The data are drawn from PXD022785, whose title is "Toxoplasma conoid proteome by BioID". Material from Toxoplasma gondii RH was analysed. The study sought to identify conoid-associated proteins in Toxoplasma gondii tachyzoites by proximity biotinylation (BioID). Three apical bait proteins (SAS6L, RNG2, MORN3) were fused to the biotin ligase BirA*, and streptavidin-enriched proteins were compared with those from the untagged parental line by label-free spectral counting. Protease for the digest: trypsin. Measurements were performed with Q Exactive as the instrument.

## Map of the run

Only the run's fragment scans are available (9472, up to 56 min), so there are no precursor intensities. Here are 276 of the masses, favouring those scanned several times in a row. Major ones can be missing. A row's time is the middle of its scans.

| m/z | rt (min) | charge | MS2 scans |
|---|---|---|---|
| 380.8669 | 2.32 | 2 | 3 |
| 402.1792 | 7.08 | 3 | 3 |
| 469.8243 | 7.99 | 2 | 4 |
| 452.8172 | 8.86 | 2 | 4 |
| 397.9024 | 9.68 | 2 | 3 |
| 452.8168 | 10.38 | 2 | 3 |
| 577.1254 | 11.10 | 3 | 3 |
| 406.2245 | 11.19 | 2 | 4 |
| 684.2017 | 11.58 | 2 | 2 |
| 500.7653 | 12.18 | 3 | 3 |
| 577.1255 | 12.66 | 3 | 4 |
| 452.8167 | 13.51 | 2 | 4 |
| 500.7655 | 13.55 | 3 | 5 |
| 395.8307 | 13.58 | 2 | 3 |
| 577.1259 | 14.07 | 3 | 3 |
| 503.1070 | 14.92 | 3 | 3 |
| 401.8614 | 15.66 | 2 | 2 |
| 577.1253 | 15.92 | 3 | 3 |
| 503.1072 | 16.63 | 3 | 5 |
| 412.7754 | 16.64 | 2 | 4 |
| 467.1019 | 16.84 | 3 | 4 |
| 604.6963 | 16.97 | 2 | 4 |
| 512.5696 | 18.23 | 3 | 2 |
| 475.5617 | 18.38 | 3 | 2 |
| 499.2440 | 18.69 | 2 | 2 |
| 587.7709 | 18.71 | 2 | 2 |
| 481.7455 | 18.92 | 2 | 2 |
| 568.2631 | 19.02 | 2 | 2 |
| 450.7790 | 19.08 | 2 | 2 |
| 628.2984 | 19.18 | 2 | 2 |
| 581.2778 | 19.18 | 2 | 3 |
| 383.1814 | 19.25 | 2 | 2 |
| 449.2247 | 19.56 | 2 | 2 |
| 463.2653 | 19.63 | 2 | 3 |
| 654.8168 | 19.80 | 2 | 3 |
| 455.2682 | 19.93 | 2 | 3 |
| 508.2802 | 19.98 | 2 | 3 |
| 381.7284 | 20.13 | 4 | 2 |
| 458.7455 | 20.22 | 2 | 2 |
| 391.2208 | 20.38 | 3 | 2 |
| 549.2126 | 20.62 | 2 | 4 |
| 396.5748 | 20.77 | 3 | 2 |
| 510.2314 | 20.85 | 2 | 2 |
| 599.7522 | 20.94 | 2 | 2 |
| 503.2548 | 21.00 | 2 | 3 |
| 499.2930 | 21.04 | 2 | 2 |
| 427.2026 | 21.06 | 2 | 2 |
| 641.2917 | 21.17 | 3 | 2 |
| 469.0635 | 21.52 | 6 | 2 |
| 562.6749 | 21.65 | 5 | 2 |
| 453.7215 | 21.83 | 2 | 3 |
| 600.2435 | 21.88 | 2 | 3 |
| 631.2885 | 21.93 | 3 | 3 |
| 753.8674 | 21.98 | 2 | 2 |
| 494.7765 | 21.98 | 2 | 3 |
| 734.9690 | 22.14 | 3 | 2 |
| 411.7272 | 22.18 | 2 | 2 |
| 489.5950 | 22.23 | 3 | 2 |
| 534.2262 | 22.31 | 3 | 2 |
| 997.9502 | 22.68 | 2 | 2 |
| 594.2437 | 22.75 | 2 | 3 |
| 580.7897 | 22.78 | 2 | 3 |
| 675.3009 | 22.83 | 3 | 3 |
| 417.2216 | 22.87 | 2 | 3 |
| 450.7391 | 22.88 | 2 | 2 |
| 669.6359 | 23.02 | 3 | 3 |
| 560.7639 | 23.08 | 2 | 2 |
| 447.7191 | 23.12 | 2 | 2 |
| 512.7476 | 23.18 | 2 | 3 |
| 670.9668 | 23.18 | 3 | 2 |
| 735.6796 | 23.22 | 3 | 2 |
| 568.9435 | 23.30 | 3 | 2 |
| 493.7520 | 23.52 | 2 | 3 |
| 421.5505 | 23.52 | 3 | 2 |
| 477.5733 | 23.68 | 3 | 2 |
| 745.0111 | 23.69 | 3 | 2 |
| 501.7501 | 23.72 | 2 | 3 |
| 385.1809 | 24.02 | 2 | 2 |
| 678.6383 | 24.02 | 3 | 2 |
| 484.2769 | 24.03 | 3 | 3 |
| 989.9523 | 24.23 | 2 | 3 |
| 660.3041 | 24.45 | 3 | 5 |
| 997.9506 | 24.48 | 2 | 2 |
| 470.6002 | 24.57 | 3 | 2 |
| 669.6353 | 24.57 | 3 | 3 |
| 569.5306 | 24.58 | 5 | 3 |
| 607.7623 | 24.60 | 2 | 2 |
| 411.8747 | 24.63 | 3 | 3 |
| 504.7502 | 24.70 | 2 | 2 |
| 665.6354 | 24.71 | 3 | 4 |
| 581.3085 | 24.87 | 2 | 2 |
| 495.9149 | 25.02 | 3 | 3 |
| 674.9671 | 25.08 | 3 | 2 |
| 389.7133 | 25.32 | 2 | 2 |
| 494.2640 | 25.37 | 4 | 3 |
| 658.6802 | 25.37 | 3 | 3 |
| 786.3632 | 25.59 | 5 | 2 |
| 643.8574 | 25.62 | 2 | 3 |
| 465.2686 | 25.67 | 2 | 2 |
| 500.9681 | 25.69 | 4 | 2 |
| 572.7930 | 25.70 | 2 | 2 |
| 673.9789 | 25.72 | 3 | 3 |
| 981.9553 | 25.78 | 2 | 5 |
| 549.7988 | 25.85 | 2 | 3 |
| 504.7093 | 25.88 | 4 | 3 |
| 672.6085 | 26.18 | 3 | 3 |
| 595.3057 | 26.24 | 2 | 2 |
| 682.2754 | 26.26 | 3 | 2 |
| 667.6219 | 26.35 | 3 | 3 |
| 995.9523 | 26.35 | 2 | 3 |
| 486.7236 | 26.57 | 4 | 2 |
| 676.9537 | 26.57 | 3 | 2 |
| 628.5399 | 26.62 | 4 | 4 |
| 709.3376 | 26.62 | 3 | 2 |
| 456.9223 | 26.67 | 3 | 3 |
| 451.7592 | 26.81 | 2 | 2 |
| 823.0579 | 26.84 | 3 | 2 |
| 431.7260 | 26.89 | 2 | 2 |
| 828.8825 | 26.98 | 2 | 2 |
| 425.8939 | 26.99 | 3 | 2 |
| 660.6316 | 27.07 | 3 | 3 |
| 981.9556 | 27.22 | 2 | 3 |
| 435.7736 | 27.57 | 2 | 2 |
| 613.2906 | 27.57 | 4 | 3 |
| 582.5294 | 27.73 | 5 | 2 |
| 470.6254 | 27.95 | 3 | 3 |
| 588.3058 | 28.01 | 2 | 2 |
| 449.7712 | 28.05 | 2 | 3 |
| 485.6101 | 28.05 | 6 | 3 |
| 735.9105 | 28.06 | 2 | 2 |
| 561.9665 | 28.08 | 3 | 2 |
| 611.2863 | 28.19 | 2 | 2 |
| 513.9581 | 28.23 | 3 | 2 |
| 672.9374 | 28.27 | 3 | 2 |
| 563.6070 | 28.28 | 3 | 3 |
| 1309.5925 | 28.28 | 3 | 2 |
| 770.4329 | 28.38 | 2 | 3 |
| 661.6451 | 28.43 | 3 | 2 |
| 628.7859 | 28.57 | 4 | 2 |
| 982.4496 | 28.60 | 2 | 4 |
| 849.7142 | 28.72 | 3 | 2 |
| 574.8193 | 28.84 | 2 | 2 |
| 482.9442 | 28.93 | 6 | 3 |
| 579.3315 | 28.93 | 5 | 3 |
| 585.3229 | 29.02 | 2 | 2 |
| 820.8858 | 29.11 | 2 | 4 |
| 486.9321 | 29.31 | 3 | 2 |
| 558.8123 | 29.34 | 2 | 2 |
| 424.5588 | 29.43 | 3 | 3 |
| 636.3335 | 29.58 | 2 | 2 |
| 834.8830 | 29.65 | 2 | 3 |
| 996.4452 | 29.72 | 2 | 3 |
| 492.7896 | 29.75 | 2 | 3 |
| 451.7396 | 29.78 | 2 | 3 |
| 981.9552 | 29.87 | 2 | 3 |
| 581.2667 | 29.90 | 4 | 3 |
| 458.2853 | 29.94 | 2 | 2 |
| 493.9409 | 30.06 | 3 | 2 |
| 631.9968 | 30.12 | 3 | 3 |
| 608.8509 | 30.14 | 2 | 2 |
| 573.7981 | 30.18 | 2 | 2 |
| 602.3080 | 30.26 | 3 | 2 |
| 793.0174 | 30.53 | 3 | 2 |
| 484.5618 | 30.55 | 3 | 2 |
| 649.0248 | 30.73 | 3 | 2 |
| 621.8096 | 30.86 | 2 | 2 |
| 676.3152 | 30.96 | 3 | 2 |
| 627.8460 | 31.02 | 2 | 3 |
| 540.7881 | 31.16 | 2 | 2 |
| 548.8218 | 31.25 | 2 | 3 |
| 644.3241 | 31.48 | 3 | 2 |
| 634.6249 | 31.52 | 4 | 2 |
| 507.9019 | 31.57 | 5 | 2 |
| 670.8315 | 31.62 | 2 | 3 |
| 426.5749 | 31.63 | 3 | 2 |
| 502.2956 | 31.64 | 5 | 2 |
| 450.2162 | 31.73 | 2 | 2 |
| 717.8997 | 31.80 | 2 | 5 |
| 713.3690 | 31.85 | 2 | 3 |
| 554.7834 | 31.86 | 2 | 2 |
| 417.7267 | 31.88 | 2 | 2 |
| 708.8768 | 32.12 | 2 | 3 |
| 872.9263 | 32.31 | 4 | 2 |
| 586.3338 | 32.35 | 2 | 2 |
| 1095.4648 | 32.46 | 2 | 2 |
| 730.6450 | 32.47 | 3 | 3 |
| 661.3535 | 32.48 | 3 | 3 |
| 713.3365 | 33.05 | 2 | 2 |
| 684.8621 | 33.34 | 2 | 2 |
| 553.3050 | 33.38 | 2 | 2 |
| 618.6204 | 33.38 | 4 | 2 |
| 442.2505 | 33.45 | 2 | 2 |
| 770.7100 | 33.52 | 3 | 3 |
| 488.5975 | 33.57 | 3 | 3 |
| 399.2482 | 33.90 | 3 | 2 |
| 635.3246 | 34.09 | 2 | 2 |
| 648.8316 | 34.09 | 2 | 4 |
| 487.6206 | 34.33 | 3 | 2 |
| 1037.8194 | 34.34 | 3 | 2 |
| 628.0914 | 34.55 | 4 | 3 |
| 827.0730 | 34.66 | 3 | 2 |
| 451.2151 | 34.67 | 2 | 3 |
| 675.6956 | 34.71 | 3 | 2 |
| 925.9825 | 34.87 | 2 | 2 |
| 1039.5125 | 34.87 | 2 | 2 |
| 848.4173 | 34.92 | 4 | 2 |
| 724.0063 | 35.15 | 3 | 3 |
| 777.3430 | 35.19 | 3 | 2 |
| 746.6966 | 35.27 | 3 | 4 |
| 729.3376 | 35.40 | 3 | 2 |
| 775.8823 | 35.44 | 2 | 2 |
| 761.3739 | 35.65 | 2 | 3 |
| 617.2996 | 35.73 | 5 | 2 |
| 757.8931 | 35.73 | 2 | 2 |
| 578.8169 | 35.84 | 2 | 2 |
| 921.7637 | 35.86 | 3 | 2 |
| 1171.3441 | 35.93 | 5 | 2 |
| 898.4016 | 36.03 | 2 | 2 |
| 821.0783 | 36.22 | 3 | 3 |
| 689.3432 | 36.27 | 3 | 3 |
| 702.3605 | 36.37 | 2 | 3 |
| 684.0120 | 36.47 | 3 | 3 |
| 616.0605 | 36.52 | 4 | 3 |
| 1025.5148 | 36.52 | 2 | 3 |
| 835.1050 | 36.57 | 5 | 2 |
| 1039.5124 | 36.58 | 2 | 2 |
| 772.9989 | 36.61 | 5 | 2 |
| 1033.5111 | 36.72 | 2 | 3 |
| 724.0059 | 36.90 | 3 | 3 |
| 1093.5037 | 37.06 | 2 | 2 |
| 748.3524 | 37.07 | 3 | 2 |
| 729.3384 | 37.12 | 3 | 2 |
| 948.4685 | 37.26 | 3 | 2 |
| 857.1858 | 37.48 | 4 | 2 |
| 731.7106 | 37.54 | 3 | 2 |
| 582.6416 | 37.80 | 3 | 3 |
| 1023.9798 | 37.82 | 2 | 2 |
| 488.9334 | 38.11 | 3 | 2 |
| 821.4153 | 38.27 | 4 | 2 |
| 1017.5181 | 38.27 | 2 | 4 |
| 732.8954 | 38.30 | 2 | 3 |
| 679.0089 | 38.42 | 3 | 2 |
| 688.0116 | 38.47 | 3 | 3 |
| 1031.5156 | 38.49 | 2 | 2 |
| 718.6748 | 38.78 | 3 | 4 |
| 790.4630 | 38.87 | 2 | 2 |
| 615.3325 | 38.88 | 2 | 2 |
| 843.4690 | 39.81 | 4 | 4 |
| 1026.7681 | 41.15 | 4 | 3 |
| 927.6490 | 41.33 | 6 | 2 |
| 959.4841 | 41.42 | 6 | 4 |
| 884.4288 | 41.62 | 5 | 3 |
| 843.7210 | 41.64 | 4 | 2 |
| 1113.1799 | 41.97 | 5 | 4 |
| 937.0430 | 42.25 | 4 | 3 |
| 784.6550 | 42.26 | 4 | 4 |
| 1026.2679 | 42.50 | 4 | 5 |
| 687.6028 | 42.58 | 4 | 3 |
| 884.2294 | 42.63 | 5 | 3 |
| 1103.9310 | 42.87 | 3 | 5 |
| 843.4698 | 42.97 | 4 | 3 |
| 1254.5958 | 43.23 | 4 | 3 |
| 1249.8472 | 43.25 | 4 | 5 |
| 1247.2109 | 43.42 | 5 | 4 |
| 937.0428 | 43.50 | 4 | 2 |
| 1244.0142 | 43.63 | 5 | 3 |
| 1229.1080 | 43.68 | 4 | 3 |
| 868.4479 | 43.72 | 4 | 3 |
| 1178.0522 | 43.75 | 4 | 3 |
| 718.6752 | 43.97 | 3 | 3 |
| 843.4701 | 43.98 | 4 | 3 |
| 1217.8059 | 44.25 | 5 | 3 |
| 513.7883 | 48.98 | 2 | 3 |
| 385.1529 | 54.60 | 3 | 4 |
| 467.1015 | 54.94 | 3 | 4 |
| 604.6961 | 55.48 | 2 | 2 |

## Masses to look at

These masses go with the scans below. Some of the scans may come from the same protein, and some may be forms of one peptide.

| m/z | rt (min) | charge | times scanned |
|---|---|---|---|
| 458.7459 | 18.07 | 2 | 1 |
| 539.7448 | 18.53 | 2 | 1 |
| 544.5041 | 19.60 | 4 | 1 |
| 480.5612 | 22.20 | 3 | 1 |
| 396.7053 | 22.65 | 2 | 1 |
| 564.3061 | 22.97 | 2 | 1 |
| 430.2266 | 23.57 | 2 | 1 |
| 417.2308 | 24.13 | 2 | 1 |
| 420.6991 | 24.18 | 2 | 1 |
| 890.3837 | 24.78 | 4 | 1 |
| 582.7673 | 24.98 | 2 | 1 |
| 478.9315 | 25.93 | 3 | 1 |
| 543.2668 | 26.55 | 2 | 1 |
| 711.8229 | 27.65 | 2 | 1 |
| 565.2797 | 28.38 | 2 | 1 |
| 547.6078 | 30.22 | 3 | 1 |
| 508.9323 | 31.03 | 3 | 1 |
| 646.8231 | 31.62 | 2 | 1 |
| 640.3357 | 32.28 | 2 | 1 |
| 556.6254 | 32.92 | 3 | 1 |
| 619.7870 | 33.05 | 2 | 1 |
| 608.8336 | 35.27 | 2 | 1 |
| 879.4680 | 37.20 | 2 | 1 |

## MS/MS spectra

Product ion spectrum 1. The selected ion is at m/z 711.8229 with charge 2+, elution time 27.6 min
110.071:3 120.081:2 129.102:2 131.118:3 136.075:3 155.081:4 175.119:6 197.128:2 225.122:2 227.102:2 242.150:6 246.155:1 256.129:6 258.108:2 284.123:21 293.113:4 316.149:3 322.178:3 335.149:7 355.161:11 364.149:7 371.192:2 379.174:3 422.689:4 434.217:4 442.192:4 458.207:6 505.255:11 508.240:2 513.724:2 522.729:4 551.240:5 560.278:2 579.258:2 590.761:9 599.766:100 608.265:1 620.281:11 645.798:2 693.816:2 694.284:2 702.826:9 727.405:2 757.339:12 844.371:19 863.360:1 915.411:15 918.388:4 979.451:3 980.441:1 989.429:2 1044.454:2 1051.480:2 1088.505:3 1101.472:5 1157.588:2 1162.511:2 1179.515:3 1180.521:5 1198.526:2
Assignment: [Gln->pyro-Glu]-QLPGEASHDAVC[Carbamidomethyl]R
Confidence: 0.99
From: Rhoptry neck protein RON3 (TGRH88_043710, A0A7J6JZ28)
Explained peaks:
| m/z | ion |
|---|---|
| 110.071 | immonium H |
| 155.081 | internal PG |
| 175.119 | y1 |
| 197.128 | a2 |
| 225.122 | b2 |
| 258.108 | internal GEA |
| 284.123 | internal PGE |
| 322.178 | b3 |
| 335.149 | y2 |
| 355.161 | internal PGEA |
| 379.174 | y6^2 |
| 422.689 | y7^2 |
| 434.217 | y3 |
| 442.192 | internal PGEAS |
| 458.207 | y8^2 |
| 505.255 | y4 |
| 508.240 | b5 |
| 513.724 | y9-H2O^2 |
| 522.729 | y9^2 |
| 551.240 | y10^2 |
| 590.761 | y11-H2O^2 |
| 599.766 | y11^2 |
| 620.281 | y5 |
| 702.826 | parent-H2O^2 |
| 757.339 | y6 |
| 844.371 | y7 |
| 915.411 | y8 |
| 918.388 | b9 |
| 989.429 | b10 |
| 1044.454 | y9 |
| 1088.505 | b11 |
| 1101.472 | y10 |
| 1180.521 | y11-H2O |
| 1198.526 | y11 |

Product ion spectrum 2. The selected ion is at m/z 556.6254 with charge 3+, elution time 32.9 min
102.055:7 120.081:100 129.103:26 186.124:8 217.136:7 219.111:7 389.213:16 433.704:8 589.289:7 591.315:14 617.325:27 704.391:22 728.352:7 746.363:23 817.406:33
Assignment: GKEYLLFAEDINQK
Confidence: 0.99
From: Rhoptry neck protein RON3 (TGRH88_043710, A0A7J6JZ28)
Explained peaks:
| m/z | ion |
|---|---|
| 102.055 | immonium E |
| 120.081 | immonium F |
| 129.103 | y1-H2O |
| 186.124 | b2 |
| 219.111 | internal FA |
| 389.213 | y3 |
| 591.315 | b5 |
| 617.325 | y5 |
| 704.391 | b6 |
| 728.352 | y6-H2O |
| 746.363 | y6 |
| 817.406 | y7 |

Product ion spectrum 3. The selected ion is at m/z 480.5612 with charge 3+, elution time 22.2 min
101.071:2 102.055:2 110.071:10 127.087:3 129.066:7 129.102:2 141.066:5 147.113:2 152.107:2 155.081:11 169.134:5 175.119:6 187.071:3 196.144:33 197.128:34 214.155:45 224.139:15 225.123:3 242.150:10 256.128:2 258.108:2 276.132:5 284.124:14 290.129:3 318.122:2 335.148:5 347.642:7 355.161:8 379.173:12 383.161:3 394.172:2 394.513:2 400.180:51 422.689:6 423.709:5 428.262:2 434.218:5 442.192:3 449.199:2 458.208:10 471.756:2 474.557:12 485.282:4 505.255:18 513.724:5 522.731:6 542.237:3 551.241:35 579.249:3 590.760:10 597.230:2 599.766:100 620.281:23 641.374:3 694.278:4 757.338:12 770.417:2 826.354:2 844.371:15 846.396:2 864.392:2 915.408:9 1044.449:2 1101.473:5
Against scan 1, this peptide measures about 17.03 Da heavier. Recurring here: scan 1's y7^2, y8, y8^2, y9, y9^2, y10, y10^2 and y11^2. Shifted by that mass: scan 1's b2 to 242.150.
Assignment: QLPGEASHDAVC[Carbamidomethyl]R
Confidence: 0.99
From: Rhoptry neck protein RON3 (TGRH88_043710, A0A7J6JZ28)
Explained peaks:
| m/z | ion |
|---|---|
| 101.071 | a1 |
| 102.055 | immonium E |
| 110.071 | immonium H |
| 127.087 | internal PG-CO |
| 155.081 | internal PG |
| 175.119 | y1 |
| 187.071 | internal GE |
| 214.155 | a2 |
| 224.139 | b2-H2O |
| 225.123 | b2-NH3 |
| 242.150 | b2 |
| 258.108 | internal GEA |
| 284.124 | internal PGE |
| 318.122 | y2-NH3 |
| 335.148 | y2 |
| 355.161 | internal PGEA |
| 379.173 | y6^2 |
| 400.180 | y11^3 |
| 422.689 | y7^2 |
| 434.218 | y3 |
| 442.192 | internal PGEAS |
| 449.199 | y8-H2O^2 |
| 458.208 | y8^2 |
| 474.557 | parent-H2O^3 |
| 505.255 | y4 |
| 513.724 | y9-H2O^2 |
| 522.731 | y9^2 |
| 542.237 | y10-H2O^2 |
| 551.241 | y10^2 |
| 579.249 | internal PGEASH |
| 590.760 | y11-H2O^2 |
| 599.766 | y11^2 |
| 620.281 | y5 |
| 757.338 | y6 |
| 826.354 | y7-H2O |
| 844.371 | y7 |
| 915.408 | y8 |
| 1044.449 | y9 |
| 1101.473 | y10 |

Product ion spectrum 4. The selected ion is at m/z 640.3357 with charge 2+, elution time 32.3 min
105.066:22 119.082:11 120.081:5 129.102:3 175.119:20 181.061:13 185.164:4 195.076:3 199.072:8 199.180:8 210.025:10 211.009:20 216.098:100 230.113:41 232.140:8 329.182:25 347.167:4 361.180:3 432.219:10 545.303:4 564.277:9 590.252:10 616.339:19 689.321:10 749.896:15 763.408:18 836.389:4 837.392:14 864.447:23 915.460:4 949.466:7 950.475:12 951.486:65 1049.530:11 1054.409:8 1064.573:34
Assignment: SQISTFALAADR
Confidence: 0.99
From: GDT1 family protein (TGVEG_319550, V5B1Q2)
Explained peaks:
| m/z | ion |
|---|---|
| 120.081 | immonium F |
| 175.119 | y1 |
| 199.072 | b2-NH3 |
| 216.098 | b2 |
| 329.182 | b3 |
| 361.180 | y3 |
| 432.219 | y4 |
| 545.303 | y5 |
| 616.339 | y6 |
| 763.408 | y7 |
| 864.447 | y8 |
| 951.486 | y9 |
| 1064.573 | y10 |

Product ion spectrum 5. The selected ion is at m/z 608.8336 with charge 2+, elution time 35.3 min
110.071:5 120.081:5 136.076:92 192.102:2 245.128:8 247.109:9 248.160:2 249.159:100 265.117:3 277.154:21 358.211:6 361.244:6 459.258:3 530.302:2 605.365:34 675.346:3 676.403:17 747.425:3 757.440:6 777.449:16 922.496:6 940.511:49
Assignment: YIYTAPFLTK
Confidence: 0.99
From: Rhoptry neck protein RON3 (TGRH88_043710, A0A7J6JZ28)
Explained peaks:
| m/z | ion |
|---|---|
| 120.081 | immonium F |
| 136.076 | immonium Y |
| 245.128 | internal PF |
| 247.109 | internal YT-H2O |
| 248.160 | y2 |
| 249.159 | a2 |
| 265.117 | internal YT |
| 277.154 | b2 |
| 358.211 | internal PFL |
| 361.244 | y3 |
| 459.258 | internal PFLT |
| 605.365 | y5 |
| 676.403 | y6 |
| 777.449 | y7 |
| 922.496 | y8-H2O |
| 940.511 | y8 |

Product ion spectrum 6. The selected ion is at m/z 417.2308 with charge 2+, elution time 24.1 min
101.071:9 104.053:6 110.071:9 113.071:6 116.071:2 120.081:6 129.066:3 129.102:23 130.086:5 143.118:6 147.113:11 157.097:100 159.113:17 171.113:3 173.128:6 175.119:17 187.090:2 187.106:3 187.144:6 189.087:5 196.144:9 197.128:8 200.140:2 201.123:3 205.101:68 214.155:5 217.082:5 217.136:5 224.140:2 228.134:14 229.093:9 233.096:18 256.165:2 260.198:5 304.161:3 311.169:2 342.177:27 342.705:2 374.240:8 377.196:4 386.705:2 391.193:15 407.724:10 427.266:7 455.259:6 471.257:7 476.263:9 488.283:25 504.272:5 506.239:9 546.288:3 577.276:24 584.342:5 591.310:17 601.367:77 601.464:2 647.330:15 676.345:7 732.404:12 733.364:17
Assignment: TMINNIK
Confidence: 0.99
From: Rhoptry neck protein RON3 (TGRH88_043710, A0A7J6JZ28)
Explained peaks:
| m/z | ion |
|---|---|
| 104.053 | immonium M |
| 129.102 | y1-H2O |
| 130.086 | y1-NH3 |
| 147.113 | y1 |
| 205.101 | a2 |
| 233.096 | b2 |
| 260.198 | y2 |
| 342.177 | internal INN |
| 374.240 | y3 |
| 455.259 | internal INNI |
| 471.257 | y4-NH3 |
| 488.283 | y4 |
| 584.342 | y5-NH3 |
| 601.367 | y5 |
| 732.404 | y6 |
Probable second peptide in the scan: VGVAEAMR (2+), giving b2 157.097, y1 175.119, b3 256.165, y3 377.196, y4 506.239, y5 577.276, y6 676.345, y7 733.364

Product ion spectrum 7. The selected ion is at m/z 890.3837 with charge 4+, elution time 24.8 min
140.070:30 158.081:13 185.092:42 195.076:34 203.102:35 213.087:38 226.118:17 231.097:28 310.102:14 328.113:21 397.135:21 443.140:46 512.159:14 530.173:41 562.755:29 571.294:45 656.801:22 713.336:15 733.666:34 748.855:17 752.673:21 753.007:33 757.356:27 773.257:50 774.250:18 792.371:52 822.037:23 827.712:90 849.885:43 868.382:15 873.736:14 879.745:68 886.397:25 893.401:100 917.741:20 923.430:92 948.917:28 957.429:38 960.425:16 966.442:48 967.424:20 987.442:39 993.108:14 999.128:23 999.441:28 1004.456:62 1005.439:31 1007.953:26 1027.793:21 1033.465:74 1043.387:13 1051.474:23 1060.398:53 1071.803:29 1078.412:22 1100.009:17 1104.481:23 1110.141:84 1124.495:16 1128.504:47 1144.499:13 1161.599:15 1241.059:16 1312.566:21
Assignment: ETDDSNEMRPQGPSTQSDSALSTHTEGEGPQNR
Confidence: 0.99
From: GDT1 family protein (TGVEG_319550, V5B1Q2)
Explained peaks:
| m/z | ion |
|---|---|
| 185.092 | internal PS |
| 203.102 | a2 |
| 213.087 | b2-H2O |
| 226.118 | internal PQ |
| 231.097 | b2 |
| 328.113 | b3-H2O |
| 443.140 | b4-H2O |
| 530.173 | b5-H2O |
| 562.755 | y10^2 |
| 571.294 | y5 |
| 656.801 | y12^2 |
| 713.336 | y13^2 |
| 733.666 | y21^3 |
| 748.855 | y14^2 |
| 752.673 | y22^3 |
| 753.007 | y22^3 isotope |
| 757.356 | y7 |
| 773.257 | b7-H2O |
| 792.371 | y15^2 |
| 827.712 | y24^3 |
| 849.885 | y16^2 |
| 868.382 | y8-H2O |
| 879.745 | y25^3 |
| 886.397 | y8 |
| 893.401 | y17^2 |
| 923.430 | y26^3 |
| 948.917 | y18-NH3^2 |
| 957.429 | y18^2 |
| 966.442 | y27^3 |
| 987.442 | y9 |
| 999.441 | y19-NH3^2 |
| 1004.456 | y28^3 |
| 1007.953 | y19^2 |
| 1033.465 | y29^3 |
| 1051.474 | y20^2 |
| 1060.398 | b9-H2O |
| 1071.803 | y30^3 |
| 1078.412 | b9 |
| 1110.141 | y31^3 |
| 1124.495 | y10 |
| 1128.504 | y22^2 |
| 1241.059 | y24^2 |

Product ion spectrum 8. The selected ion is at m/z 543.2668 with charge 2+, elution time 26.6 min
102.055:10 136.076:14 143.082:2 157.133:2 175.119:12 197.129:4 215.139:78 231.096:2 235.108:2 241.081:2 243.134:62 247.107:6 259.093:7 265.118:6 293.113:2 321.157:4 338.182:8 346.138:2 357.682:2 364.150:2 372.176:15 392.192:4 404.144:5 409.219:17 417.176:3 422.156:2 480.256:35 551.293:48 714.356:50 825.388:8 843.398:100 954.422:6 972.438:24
Assignment: LEEYAAAYR
Confidence: 0.99
From: Rhoptry neck protein RON3 (TGRH88_043710, A0A7J6JZ28)
Explained peaks:
| m/z | ion |
|---|---|
| 102.055 | immonium E |
| 136.076 | immonium Y |
| 143.082 | internal AA |
| 175.119 | y1 |
| 215.139 | a2 |
| 231.096 | internal EE-CO |
| 235.108 | internal YA |
| 241.081 | internal EE-H2O |
| 243.134 | b2 |
| 259.093 | internal EE |
| 265.118 | internal EY-CO |
| 293.113 | internal EY |
| 321.157 | y2-NH3 |
| 338.182 | y2 |
| 346.138 | internal EYA-H2O |
| 357.682 | y6^2 |
| 364.150 | internal EYA |
| 372.176 | b3 |
| 392.192 | y3-NH3 |
| 404.144 | internal EEY-H2O |
| 409.219 | y3 |
| 422.156 | internal EEY |
| 480.256 | y4 |
| 551.293 | y5 |
| 714.356 | y6 |
| 825.388 | y7-H2O |
| 843.398 | y7 |
| 954.422 | y8-H2O |
| 972.438 | y8 |

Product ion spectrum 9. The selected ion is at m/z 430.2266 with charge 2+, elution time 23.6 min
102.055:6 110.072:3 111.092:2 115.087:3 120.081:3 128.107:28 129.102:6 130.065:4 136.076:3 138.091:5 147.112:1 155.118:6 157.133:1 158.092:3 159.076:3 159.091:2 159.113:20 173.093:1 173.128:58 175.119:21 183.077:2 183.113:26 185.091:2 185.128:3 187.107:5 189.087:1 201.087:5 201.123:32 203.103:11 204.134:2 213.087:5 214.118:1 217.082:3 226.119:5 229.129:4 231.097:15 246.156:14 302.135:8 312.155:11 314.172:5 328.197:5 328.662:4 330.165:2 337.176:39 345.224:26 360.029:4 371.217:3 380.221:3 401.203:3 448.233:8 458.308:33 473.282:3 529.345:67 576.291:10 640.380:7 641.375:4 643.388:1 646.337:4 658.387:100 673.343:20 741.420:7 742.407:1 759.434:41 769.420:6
Assignment: SVPQC[Carbamidomethyl]LR
Confidence: 0.35
Runners-up: SVPQIC[Carbamidomethyl]R (confidence 0.20)
More than one sequence is compatible with the scan.
Explained peaks, assuming the first:
| m/z | ion |
|---|---|
| 158.092 | y1-NH3 |
| 159.113 | a2 |
| 175.119 | y1 |
| 187.107 | b2 |
| 328.662 | y5-NH3^2 |
| 337.176 | y5^2 |
| 448.233 | y3 |
| 576.291 | y4 |
| 673.343 | y5 |
Probable second peptide in the scan: VTEAIVAR (2+), giving b2 201.123, y2 246.156, b3 330.165, y3 345.224, b4 401.203, y4 458.308, y5 529.345, y6 658.387, y7 759.434

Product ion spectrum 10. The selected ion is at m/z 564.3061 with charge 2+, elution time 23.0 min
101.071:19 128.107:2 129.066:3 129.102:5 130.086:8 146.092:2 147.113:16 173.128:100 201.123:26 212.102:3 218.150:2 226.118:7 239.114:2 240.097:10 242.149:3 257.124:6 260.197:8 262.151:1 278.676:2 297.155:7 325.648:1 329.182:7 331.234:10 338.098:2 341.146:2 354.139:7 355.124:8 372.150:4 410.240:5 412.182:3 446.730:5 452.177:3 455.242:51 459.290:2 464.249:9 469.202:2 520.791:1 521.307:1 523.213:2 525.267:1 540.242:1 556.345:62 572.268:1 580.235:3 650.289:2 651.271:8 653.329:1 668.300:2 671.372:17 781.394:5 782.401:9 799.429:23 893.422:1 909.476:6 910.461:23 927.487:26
Assignment: SIQQDPQAIK
Confidence: 0.99
From: Rhoptry neck protein RON3 (TGRH88_043710, A0A7J6JZ28)
Explained peaks:
| m/z | ion |
|---|---|
| 101.071 | immonium Q |
| 129.102 | y1-H2O |
| 130.086 | y1-NH3 |
| 147.113 | y1 |
| 173.128 | a2 |
| 201.123 | b2 |
| 226.118 | internal PQ |
| 242.149 | internal IQ |
| 257.124 | internal QQ |
| 260.197 | y2 |
| 278.676 | y5^2 |
| 297.155 | internal PQA |
| 329.182 | b3 |
| 331.234 | y3 |
| 341.146 | internal QDP |
| 372.150 | internal QQD |
| 410.240 | internal PQAI |
| 412.182 | internal DPQA |
| 455.242 | y8-H2O^2 |
| 459.290 | y4 |
| 464.249 | y8^2 |
| 469.202 | internal QQDP |
| 520.791 | y9^2 |
| 556.345 | y5 |
| 572.268 | b5 |
| 671.372 | y6 |
| 782.401 | y7-NH3 |
| 799.429 | y7 |
| 909.476 | y8-H2O |
| 910.461 | y8-NH3 |
| 927.487 | y8 |

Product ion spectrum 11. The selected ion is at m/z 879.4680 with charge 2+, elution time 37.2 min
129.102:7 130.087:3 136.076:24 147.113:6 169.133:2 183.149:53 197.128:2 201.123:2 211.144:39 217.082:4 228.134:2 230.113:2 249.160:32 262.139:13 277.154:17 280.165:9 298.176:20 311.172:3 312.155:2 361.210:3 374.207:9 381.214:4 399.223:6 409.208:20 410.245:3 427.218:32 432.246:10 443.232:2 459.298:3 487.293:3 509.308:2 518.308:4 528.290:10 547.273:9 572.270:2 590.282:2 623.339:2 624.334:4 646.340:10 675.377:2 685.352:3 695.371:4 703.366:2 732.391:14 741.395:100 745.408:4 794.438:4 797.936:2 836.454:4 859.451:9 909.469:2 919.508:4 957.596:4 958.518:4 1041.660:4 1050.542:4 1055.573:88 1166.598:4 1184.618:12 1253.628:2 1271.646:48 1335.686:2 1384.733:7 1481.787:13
Assignment: YLPLSEPVNVVDAVDK
Confidence: 0.99
From: Rhoptry neck protein RON3 (TGRH88_043710, A0A7J6JZ28)
Explained peaks:
| m/z | ion |
|---|---|
| 129.102 | y1-H2O |
| 130.087 | y1-NH3 |
| 136.076 | immonium Y |
| 147.113 | y1 |
| 169.133 | internal PV-CO |
| 183.149 | internal LP-CO |
| 197.128 | internal PV |
| 201.123 | internal LS |
| 211.144 | internal LP |
| 217.082 | internal SE |
| 249.160 | a2 |
| 262.139 | y2 |
| 277.154 | b2 |
| 280.165 | internal PLS-H2O |
| 298.176 | internal PLS |
| 311.172 | internal PVN |
| 361.210 | y3 |
| 374.207 | b3 |
| 427.218 | internal PLSE |
| 432.246 | y4 |
| 459.298 | a4 |
| 487.293 | b4 |
| 509.308 | internal PVNVV |
| 528.290 | y10^2 |
| 547.273 | y5 |
| 623.339 | internal PLSEPV |
| 624.334 | internal PVNVVD |
| 646.340 | y6 |
| 685.352 | b6-H2O |
| 703.366 | b6 |
| 732.391 | y14-H2O^2 |
| 741.395 | y14^2 |
| 745.408 | y7 |
| 797.936 | y15^2 |
| 859.451 | y8 |
| 958.518 | y9 |
| 1055.573 | y10 |
| 1166.598 | y11-H2O |
| 1184.618 | y11 |
| 1253.628 | y12-H2O |
| 1271.646 | y12 |
| 1384.733 | y13 |
| 1481.787 | y14 |

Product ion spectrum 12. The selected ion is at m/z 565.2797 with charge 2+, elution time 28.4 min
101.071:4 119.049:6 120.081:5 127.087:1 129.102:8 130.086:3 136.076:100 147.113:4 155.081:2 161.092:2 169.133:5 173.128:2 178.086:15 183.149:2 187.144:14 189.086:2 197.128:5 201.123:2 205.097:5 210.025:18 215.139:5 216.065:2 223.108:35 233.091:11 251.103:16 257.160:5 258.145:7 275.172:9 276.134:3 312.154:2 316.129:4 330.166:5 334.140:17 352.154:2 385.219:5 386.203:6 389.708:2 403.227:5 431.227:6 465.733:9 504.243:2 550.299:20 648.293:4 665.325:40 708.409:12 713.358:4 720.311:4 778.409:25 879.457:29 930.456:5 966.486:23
Assignment: YSTLDFQQK
Confidence: 0.99
From: Rhoptry neck protein RON3 (TGRH88_043710, A0A7J6JZ28)
Explained peaks:
| m/z | ion |
|---|---|
| 101.071 | immonium Q |
| 120.081 | immonium F |
| 129.102 | y1-H2O |
| 130.086 | y1-NH3 |
| 136.076 | immonium Y |
| 147.113 | y1 |
| 161.092 | internal ST-CO |
| 187.144 | internal TL-CO |
| 189.086 | internal ST |
| 197.128 | internal TL-H2O |
| 215.139 | internal TL |
| 223.108 | a2 |
| 233.091 | b2-H2O |
| 251.103 | b2 |
| 257.160 | y2-H2O |
| 258.145 | y2-NH3 |
| 275.172 | y2 |
| 276.134 | internal FQ |
| 312.154 | internal TLD-H2O |
| 330.166 | internal TLD |
| 334.140 | b3-H2O |
| 352.154 | b3 |
| 385.219 | y3-H2O |
| 386.203 | y3-NH3 |
| 389.708 | y6^2 |
| 403.227 | y3 |
| 431.227 | y7-H2O^2 |
| 504.243 | internal LDFQ |
| 550.299 | y4 |
| 648.293 | y5-NH3 |
| 665.325 | y5 |
| 778.409 | y6 |
| 879.457 | y7 |
| 966.486 | y8 |

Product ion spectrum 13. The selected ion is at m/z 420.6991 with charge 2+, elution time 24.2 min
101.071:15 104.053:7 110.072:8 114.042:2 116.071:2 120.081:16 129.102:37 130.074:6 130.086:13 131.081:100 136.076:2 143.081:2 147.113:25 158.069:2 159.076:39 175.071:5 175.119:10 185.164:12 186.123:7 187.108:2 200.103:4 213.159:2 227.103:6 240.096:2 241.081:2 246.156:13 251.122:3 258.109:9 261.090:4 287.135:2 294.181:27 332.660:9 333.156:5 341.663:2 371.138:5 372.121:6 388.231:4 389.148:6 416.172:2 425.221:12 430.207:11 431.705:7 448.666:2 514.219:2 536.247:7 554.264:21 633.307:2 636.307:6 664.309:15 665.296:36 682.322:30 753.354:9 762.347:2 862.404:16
Assignment: SAQEMFK
Confidence: 0.99
From: Rhoptry neck protein RON3 (TGRH88_043710, A0A7J6JZ28)
Explained peaks:
| m/z | ion |
|---|---|
| 101.071 | immonium Q |
| 104.053 | immonium M |
| 120.081 | immonium F |
| 129.102 | y1-H2O |
| 130.086 | y1-NH3 |
| 131.081 | a2 |
| 147.113 | y1 |
| 159.076 | b2 |
| 200.103 | internal AQ |
| 240.096 | internal QE-H2O |
| 258.109 | internal QE |
| 261.090 | internal EM |
| 287.135 | b3 |
| 294.181 | y2 |
| 332.660 | y5-H2O^2 |
| 341.663 | y5^2 |
| 371.138 | internal QEM-H2O |
| 389.148 | internal QEM |
| 425.221 | y3 |
| 536.247 | y4-H2O |
| 554.264 | y4 |
| 664.309 | y5-H2O |
| 665.296 | y5-NH3 |
| 682.322 | y5 |
| 753.354 | y6 |

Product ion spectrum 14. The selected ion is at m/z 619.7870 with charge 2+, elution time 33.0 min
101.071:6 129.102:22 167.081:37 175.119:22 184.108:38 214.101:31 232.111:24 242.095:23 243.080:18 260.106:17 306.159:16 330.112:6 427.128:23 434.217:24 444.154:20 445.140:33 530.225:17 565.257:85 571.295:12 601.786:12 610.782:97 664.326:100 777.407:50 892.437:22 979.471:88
Assignment: QMSDIVMQMR
Confidence: 0.99
From: Rhoptry neck protein RON3 (TGRH88_043710, A0A7J6JZ28)
Explained peaks:
| m/z | ion |
|---|---|
| 101.071 | a1 |
| 175.119 | y1 |
| 232.111 | a2 |
| 242.095 | b2-H2O |
| 243.080 | b2-NH3 |
| 260.106 | b2 |
| 306.159 | y2 |
| 330.112 | b3-NH3 |
| 434.217 | y3 |
| 444.154 | b4-H2O |
| 445.140 | b4-NH3 |
| 565.257 | y4 |
| 610.782 | parent-H2O^2 |
| 664.326 | y5 |
| 777.407 | y6 |
| 892.437 | y7 |
| 979.471 | y8 |

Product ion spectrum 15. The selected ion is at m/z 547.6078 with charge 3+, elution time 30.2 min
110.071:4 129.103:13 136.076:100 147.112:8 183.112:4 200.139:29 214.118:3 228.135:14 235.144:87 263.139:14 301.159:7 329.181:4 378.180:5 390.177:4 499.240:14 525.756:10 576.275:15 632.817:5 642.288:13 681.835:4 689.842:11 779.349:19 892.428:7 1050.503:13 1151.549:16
Assignment: YVNLTSAIHTYC[Carbamidomethyl]AK
Confidence: 0.99
From: Rhoptry neck protein RON3 (TGRH88_043710, A0A7J6JZ28)
Explained peaks:
| m/z | ion |
|---|---|
| 110.071 | immonium H |
| 129.103 | y1-H2O |
| 136.076 | immonium Y |
| 147.112 | y1 |
| 200.139 | y2-H2O |
| 214.118 | internal VN |
| 228.135 | internal NL |
| 235.144 | a2 |
| 263.139 | b2 |
| 329.181 | internal NLT |
| 378.180 | y3 |
| 390.177 | y6^2 |
| 525.756 | y9^2 |
| 576.275 | y10^2 |
| 632.817 | y11^2 |
| 642.288 | y5 |
| 689.842 | y12^2 |
| 779.349 | y6 |
| 892.428 | y7 |
| 1050.503 | y9 |
| 1151.549 | y10 |

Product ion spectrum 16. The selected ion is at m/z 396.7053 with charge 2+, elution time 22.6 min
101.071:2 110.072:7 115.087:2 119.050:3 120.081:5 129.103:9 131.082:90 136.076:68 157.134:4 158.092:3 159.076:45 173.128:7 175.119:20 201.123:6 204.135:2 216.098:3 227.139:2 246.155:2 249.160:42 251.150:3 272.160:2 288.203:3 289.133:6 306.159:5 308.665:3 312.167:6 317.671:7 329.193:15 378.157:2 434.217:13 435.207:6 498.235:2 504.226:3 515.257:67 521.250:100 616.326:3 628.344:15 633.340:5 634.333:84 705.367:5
Assignment: SALSQMR
Confidence: 0.99
From: Rhoptry neck protein RON3 (TGRH88_043710, A0A7J6JZ28)
Explained peaks:
| m/z | ion |
|---|---|
| 101.071 | immonium Q |
| 131.082 | a2 |
| 158.092 | y1-NH3 |
| 159.076 | b2 |
| 173.128 | internal LS-CO |
| 175.119 | y1 |
| 201.123 | internal LS |
| 216.098 | internal SQ |
| 272.160 | b3 |
| 289.133 | y2-NH3 |
| 306.159 | y2 |
| 308.665 | y5-H2O^2 |
| 317.671 | y5^2 |
| 434.217 | y3 |
| 504.226 | y4-NH3 |
| 521.250 | y4 |
| 616.326 | y5-H2O |
| 634.333 | y5 |
| 705.367 | y6 |

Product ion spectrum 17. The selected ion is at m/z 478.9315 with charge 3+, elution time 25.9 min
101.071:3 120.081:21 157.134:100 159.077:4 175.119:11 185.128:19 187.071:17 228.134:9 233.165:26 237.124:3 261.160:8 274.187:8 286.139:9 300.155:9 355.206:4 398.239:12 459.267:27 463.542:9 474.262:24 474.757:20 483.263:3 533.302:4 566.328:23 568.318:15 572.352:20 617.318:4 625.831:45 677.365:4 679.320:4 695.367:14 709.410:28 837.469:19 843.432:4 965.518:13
Assignment: AIDAVQQHLGQVR
Confidence: 0.99
From: Rhoptry neck protein RON3 (TGRH88_043710, A0A7J6JZ28)
Explained peaks:
| m/z | ion |
|---|---|
| 101.071 | immonium Q |
| 157.134 | a2 |
| 159.077 | internal DA-CO |
| 175.119 | y1 |
| 185.128 | b2 |
| 187.071 | internal DA |
| 228.134 | internal VQ |
| 274.187 | y2 |
| 286.139 | internal DAV |
| 300.155 | b3 |
| 355.206 | y6^2 |
| 398.239 | internal LGQV |
| 459.267 | y4 |
| 474.757 | y8-NH3^2 |
| 483.263 | y8^2 |
| 568.318 | y10^2 |
| 572.352 | y5 |
| 617.318 | y11-NH3^2 |
| 625.831 | y11^2 |
| 709.410 | y6 |
| 837.469 | y7 |
| 965.518 | y8 |

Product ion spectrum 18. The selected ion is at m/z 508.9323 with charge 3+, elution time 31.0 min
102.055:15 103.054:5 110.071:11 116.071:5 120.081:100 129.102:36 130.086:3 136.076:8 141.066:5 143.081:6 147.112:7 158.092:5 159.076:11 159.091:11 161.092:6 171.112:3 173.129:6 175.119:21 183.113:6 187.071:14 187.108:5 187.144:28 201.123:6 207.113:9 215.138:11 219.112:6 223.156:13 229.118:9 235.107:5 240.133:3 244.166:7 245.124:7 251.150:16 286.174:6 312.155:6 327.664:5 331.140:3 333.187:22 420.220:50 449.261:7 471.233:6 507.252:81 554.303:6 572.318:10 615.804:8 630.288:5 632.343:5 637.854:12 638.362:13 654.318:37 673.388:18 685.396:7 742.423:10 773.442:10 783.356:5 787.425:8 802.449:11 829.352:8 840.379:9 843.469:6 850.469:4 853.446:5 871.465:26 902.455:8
Assignment: KIWGSLGEFSSGTR
Confidence: 0.99
From: Rhoptry neck protein RON3 (TGRH88_043710, A0A7J6JZ28)
Explained peaks:
| m/z | ion |
|---|---|
| 102.055 | immonium E |
| 120.081 | immonium F |
| 141.066 | internal GT-H2O |
| 158.092 | y1-NH3 |
| 159.076 | internal GT |
| 159.091 | immonium W |
| 171.112 | internal LG |
| 173.129 | internal SL-CO |
| 175.119 | y1 |
| 183.113 | internal SL-H2O |
| 187.071 | internal GE |
| 201.123 | internal SL |
| 207.113 | internal FS-CO |
| 235.107 | internal FS |
| 245.124 | y5-H2O^2 |
| 327.664 | y6^2 |
| 331.140 | internal WGS |
| 333.187 | y3 |
| 420.220 | y4 |
| 507.252 | y5 |
| 554.303 | b5-H2O |
| 572.318 | b5 |
| 654.318 | y6 |
| 685.396 | b6 |
| 742.423 | b7 |
| 783.356 | y7 |
| 840.379 | y8 |
| 843.469 | a8 |
| 871.465 | b8 |

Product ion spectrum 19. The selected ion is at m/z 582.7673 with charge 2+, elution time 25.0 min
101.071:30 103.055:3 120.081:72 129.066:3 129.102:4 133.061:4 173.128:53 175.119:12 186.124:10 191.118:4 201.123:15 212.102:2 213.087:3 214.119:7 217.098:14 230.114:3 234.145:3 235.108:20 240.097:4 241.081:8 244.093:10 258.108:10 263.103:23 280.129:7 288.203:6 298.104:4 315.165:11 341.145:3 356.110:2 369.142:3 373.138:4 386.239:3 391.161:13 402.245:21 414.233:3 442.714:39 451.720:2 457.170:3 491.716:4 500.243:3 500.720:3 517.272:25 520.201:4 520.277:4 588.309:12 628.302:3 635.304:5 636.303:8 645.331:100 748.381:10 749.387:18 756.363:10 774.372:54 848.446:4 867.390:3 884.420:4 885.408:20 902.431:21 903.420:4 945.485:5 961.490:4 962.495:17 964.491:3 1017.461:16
Assignment: FDQEGADNLR
Confidence: 0.99
From: Rhoptry neck protein RON3 (TGRH88_043710, A0A7J6JZ28)
Explained peaks:
| m/z | ion |
|---|---|
| 101.071 | immonium Q |
| 120.081 | immonium F |
| 129.066 | internal GA |
| 175.119 | y1 |
| 230.114 | internal QE-CO |
| 235.108 | a2 |
| 240.097 | internal QE-H2O |
| 244.093 | internal DQ |
| 258.108 | internal QE |
| 263.103 | b2 |
| 288.203 | y2 |
| 373.138 | internal DQE |
| 391.161 | b3 |
| 402.245 | y3 |
| 442.714 | y8-H2O^2 |
| 451.720 | y8^2 |
| 500.243 | y4-NH3 |
| 500.720 | y9-NH3^2 |
| 517.272 | y4 |
| 520.201 | b4 |
| 588.309 | y5 |
| 628.302 | y6-NH3 |
| 645.331 | y6 |
| 756.363 | y7-H2O |
| 774.372 | y7 |
| 884.420 | y8-H2O |
| 885.408 | y8-NH3 |
| 902.431 | y8 |
| 1017.461 | y9 |
Probable second peptide in the scan: TVNVIDTNASK (2+), giving b2 201.123, y2 234.145, b3 315.165, b4 414.233, y7 748.381, y9 961.490

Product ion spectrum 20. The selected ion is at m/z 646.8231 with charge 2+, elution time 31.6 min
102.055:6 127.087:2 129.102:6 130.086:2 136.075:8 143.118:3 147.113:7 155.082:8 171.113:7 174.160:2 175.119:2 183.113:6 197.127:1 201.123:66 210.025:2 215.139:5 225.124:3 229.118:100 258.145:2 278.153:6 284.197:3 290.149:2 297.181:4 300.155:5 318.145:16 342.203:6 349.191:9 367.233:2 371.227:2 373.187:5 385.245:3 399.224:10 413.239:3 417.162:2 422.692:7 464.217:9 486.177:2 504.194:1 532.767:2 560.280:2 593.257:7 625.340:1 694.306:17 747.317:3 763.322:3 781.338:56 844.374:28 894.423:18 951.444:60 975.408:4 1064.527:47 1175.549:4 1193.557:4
Assignment: VELGLSTEDAMK
Confidence: 0.99
From: Rhoptry neck protein RON3 (TGRH88_043710, A0A7J6JZ28)
Explained peaks:
| m/z | ion |
|---|---|
| 102.055 | immonium E |
| 129.102 | y1-H2O |
| 130.086 | y1-NH3 |
| 143.118 | internal LG-CO |
| 147.113 | y1 |
| 171.113 | internal LG |
| 201.123 | a2 |
| 229.118 | b2 |
| 258.145 | internal GLS |
| 278.153 | y2 |
| 284.197 | internal LGL |
| 300.155 | internal ELG |
| 342.203 | b3 |
| 349.191 | y3 |
| 371.227 | a4 |
| 399.224 | b4 |
| 413.239 | internal ELGL |
| 417.162 | internal TEDA |
| 464.217 | y4 |
| 532.767 | y10^2 |
| 593.257 | y5 |
| 694.306 | y6 |
| 763.322 | y7-H2O |
| 781.338 | y7 |
| 894.423 | y8 |
| 951.444 | y9 |
| 1064.527 | y10 |
| 1175.549 | y11-H2O |

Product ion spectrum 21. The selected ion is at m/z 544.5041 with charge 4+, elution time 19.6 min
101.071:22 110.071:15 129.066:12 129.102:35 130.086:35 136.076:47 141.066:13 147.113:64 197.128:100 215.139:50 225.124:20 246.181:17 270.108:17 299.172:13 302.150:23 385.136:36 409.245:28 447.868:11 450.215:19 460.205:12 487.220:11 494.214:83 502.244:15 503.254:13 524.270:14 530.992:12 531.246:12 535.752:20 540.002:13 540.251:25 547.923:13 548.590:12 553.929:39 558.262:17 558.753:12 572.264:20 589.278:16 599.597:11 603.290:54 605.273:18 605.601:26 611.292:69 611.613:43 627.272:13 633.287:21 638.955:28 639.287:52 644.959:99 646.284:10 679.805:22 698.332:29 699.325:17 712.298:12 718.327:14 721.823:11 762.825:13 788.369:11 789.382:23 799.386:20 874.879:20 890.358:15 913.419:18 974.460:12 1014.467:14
Assignment: ELTGDHKENHTNTSSDYVK
Confidence: 0.99
From: Vacuolar iron transporter (VIT, B9Q1V7)
Explained peaks:
| m/z | ion |
|---|---|
| 110.071 | immonium H |
| 129.102 | y1-H2O |
| 130.086 | y1-NH3 |
| 136.076 | immonium Y |
| 147.113 | y1 |
| 215.139 | a2 |
| 225.124 | b2-H2O |
| 246.181 | y2 |
| 409.245 | y3 |
| 524.270 | y4 |
| 540.002 | parent-H2O^4 |
| 540.251 | parent-NH3^4 |
| 553.929 | y14^3 |
| 572.264 | b10-H2O^2 |
| 611.292 | y5 |
| 633.287 | y11^2 |
| 644.959 | y17^3 |
| 679.805 | b12-H2O^2 |
| 698.332 | y6 |
| 799.386 | y7 |
| 874.879 | b16-H2O^2 |
| 913.419 | y8 |
| 1014.467 | y9 |

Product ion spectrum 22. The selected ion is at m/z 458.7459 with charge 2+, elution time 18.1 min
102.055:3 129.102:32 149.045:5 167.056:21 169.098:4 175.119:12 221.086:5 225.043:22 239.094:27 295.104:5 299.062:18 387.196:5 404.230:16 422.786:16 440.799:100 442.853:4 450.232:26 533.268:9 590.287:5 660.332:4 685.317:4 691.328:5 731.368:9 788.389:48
Assignment: KGANELER
Confidence: 0.99
From: Rhoptry neck protein RON3 (TGRH88_043710, A0A7J6JZ28)
Explained peaks:
| m/z | ion |
|---|---|
| 102.055 | immonium E |
| 169.098 | b2-NH3 |
| 175.119 | y1 |
| 450.232 | parent-NH3^2 |
| 660.332 | y5 |
| 731.368 | y6 |
| 788.389 | y7 |

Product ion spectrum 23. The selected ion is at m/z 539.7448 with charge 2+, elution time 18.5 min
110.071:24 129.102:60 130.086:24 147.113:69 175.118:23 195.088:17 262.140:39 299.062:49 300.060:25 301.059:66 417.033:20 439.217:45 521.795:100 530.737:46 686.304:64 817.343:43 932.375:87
Assignment: RSPESEMDK
Confidence: 0.80
From: Putative transmembrane protein (BN1205_106650, B6KR45), if the peptide is right
Explained peaks:
| m/z | ion |
|---|---|
| 129.102 | y1-H2O |
| 130.086 | y1-NH3 |
| 147.113 | y1 |
| 262.140 | y2 |
| 530.737 | parent-H2O^2 |
| 686.304 | b6 |
| 817.343 | b7 |
| 932.375 | b8 |

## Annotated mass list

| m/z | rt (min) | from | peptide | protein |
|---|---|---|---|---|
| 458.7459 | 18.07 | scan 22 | KGANELER | Rhoptry neck protein RON3 (A0A7J6JZ28) |
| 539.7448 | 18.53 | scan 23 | RSPESEMDK (uncertain) | Putative transmembrane protein (B6KR45), if the peptide is right |
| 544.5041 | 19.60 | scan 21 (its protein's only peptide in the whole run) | ELTGDHKENHTNTSSDYVK | VIT (rests on one peptide) |
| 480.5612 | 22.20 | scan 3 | QLPGEASHDAVC[Carbamidomethyl]R | Rhoptry neck protein RON3 (A0A7J6JZ28) |
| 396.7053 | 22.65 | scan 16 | SALSQMR | Rhoptry neck protein RON3 (A0A7J6JZ28) |
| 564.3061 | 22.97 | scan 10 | SIQQDPQAIK | Rhoptry neck protein RON3 (A0A7J6JZ28) |
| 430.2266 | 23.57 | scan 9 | SVPQC[Carbamidomethyl]LR (only a guess) | - |
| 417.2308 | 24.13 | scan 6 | TMINNIK | Rhoptry neck protein RON3 (A0A7J6JZ28) |
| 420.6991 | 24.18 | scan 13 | SAQEMFK | Rhoptry neck protein RON3 (A0A7J6JZ28) |
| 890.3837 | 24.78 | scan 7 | ETDDSNEMRPQGPSTQSDSALSTHTEGEGPQNR | GDT1 family protein (V5B1Q2) |
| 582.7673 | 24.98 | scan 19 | FDQEGADNLR | Rhoptry neck protein RON3 (A0A7J6JZ28) |
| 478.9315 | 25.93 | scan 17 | AIDAVQQHLGQVR | Rhoptry neck protein RON3 (A0A7J6JZ28) |
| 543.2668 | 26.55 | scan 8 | LEEYAAAYR | Rhoptry neck protein RON3 (A0A7J6JZ28) |
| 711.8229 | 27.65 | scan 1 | [Gln->pyro-Glu]-QLPGEASHDAVC[Carbamidomethyl]R | Rhoptry neck protein RON3 (A0A7J6JZ28) |
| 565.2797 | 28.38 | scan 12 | YSTLDFQQK | Rhoptry neck protein RON3 (A0A7J6JZ28) |
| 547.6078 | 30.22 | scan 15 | YVNLTSAIHTYC[Carbamidomethyl]AK | Rhoptry neck protein RON3 (A0A7J6JZ28) |
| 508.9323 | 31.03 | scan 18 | KIWGSLGEFSSGTR | Rhoptry neck protein RON3 (A0A7J6JZ28) |
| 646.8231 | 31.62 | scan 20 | VELGLSTEDAMK | Rhoptry neck protein RON3 (A0A7J6JZ28) |
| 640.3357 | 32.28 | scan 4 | SQISTFALAADR | GDT1 family protein (V5B1Q2) |
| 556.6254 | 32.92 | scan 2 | GKEYLLFAEDINQK | Rhoptry neck protein RON3 (A0A7J6JZ28) |
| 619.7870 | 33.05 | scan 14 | QMSDIVMQMR | Rhoptry neck protein RON3 (A0A7J6JZ28) |
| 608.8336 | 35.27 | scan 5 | YIYTAPFLTK | Rhoptry neck protein RON3 (A0A7J6JZ28) |
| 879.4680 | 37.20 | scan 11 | YLPLSEPVNVVDAVDK | Rhoptry neck protein RON3 (A0A7J6JZ28) |

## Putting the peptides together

- Scans 1, 2, 3, 5, 6, 8, 10, 11, 12, 13, 14, 15, 16, 17, 18, 19, 20 and 22: 17 peptides of Rhoptry neck protein RON3 (TGRH88_043710, A0A7J6JZ28). These scans cover residues 101-110, 120-128, 425-438, 746-759, 782-791, 863-872, 1175-1188, 1193-1199, 1276-1285, 1414-1429, 1435-1479, 1539-1546, 1643-1651 and 1749-1755 of its 1958 residues.
- Scans 4 and 7: 2 peptides of GDT1 family protein (TGVEG_319550, V5B1Q2). These scans cover residues 169-201 and 276-287 of its 343 residues.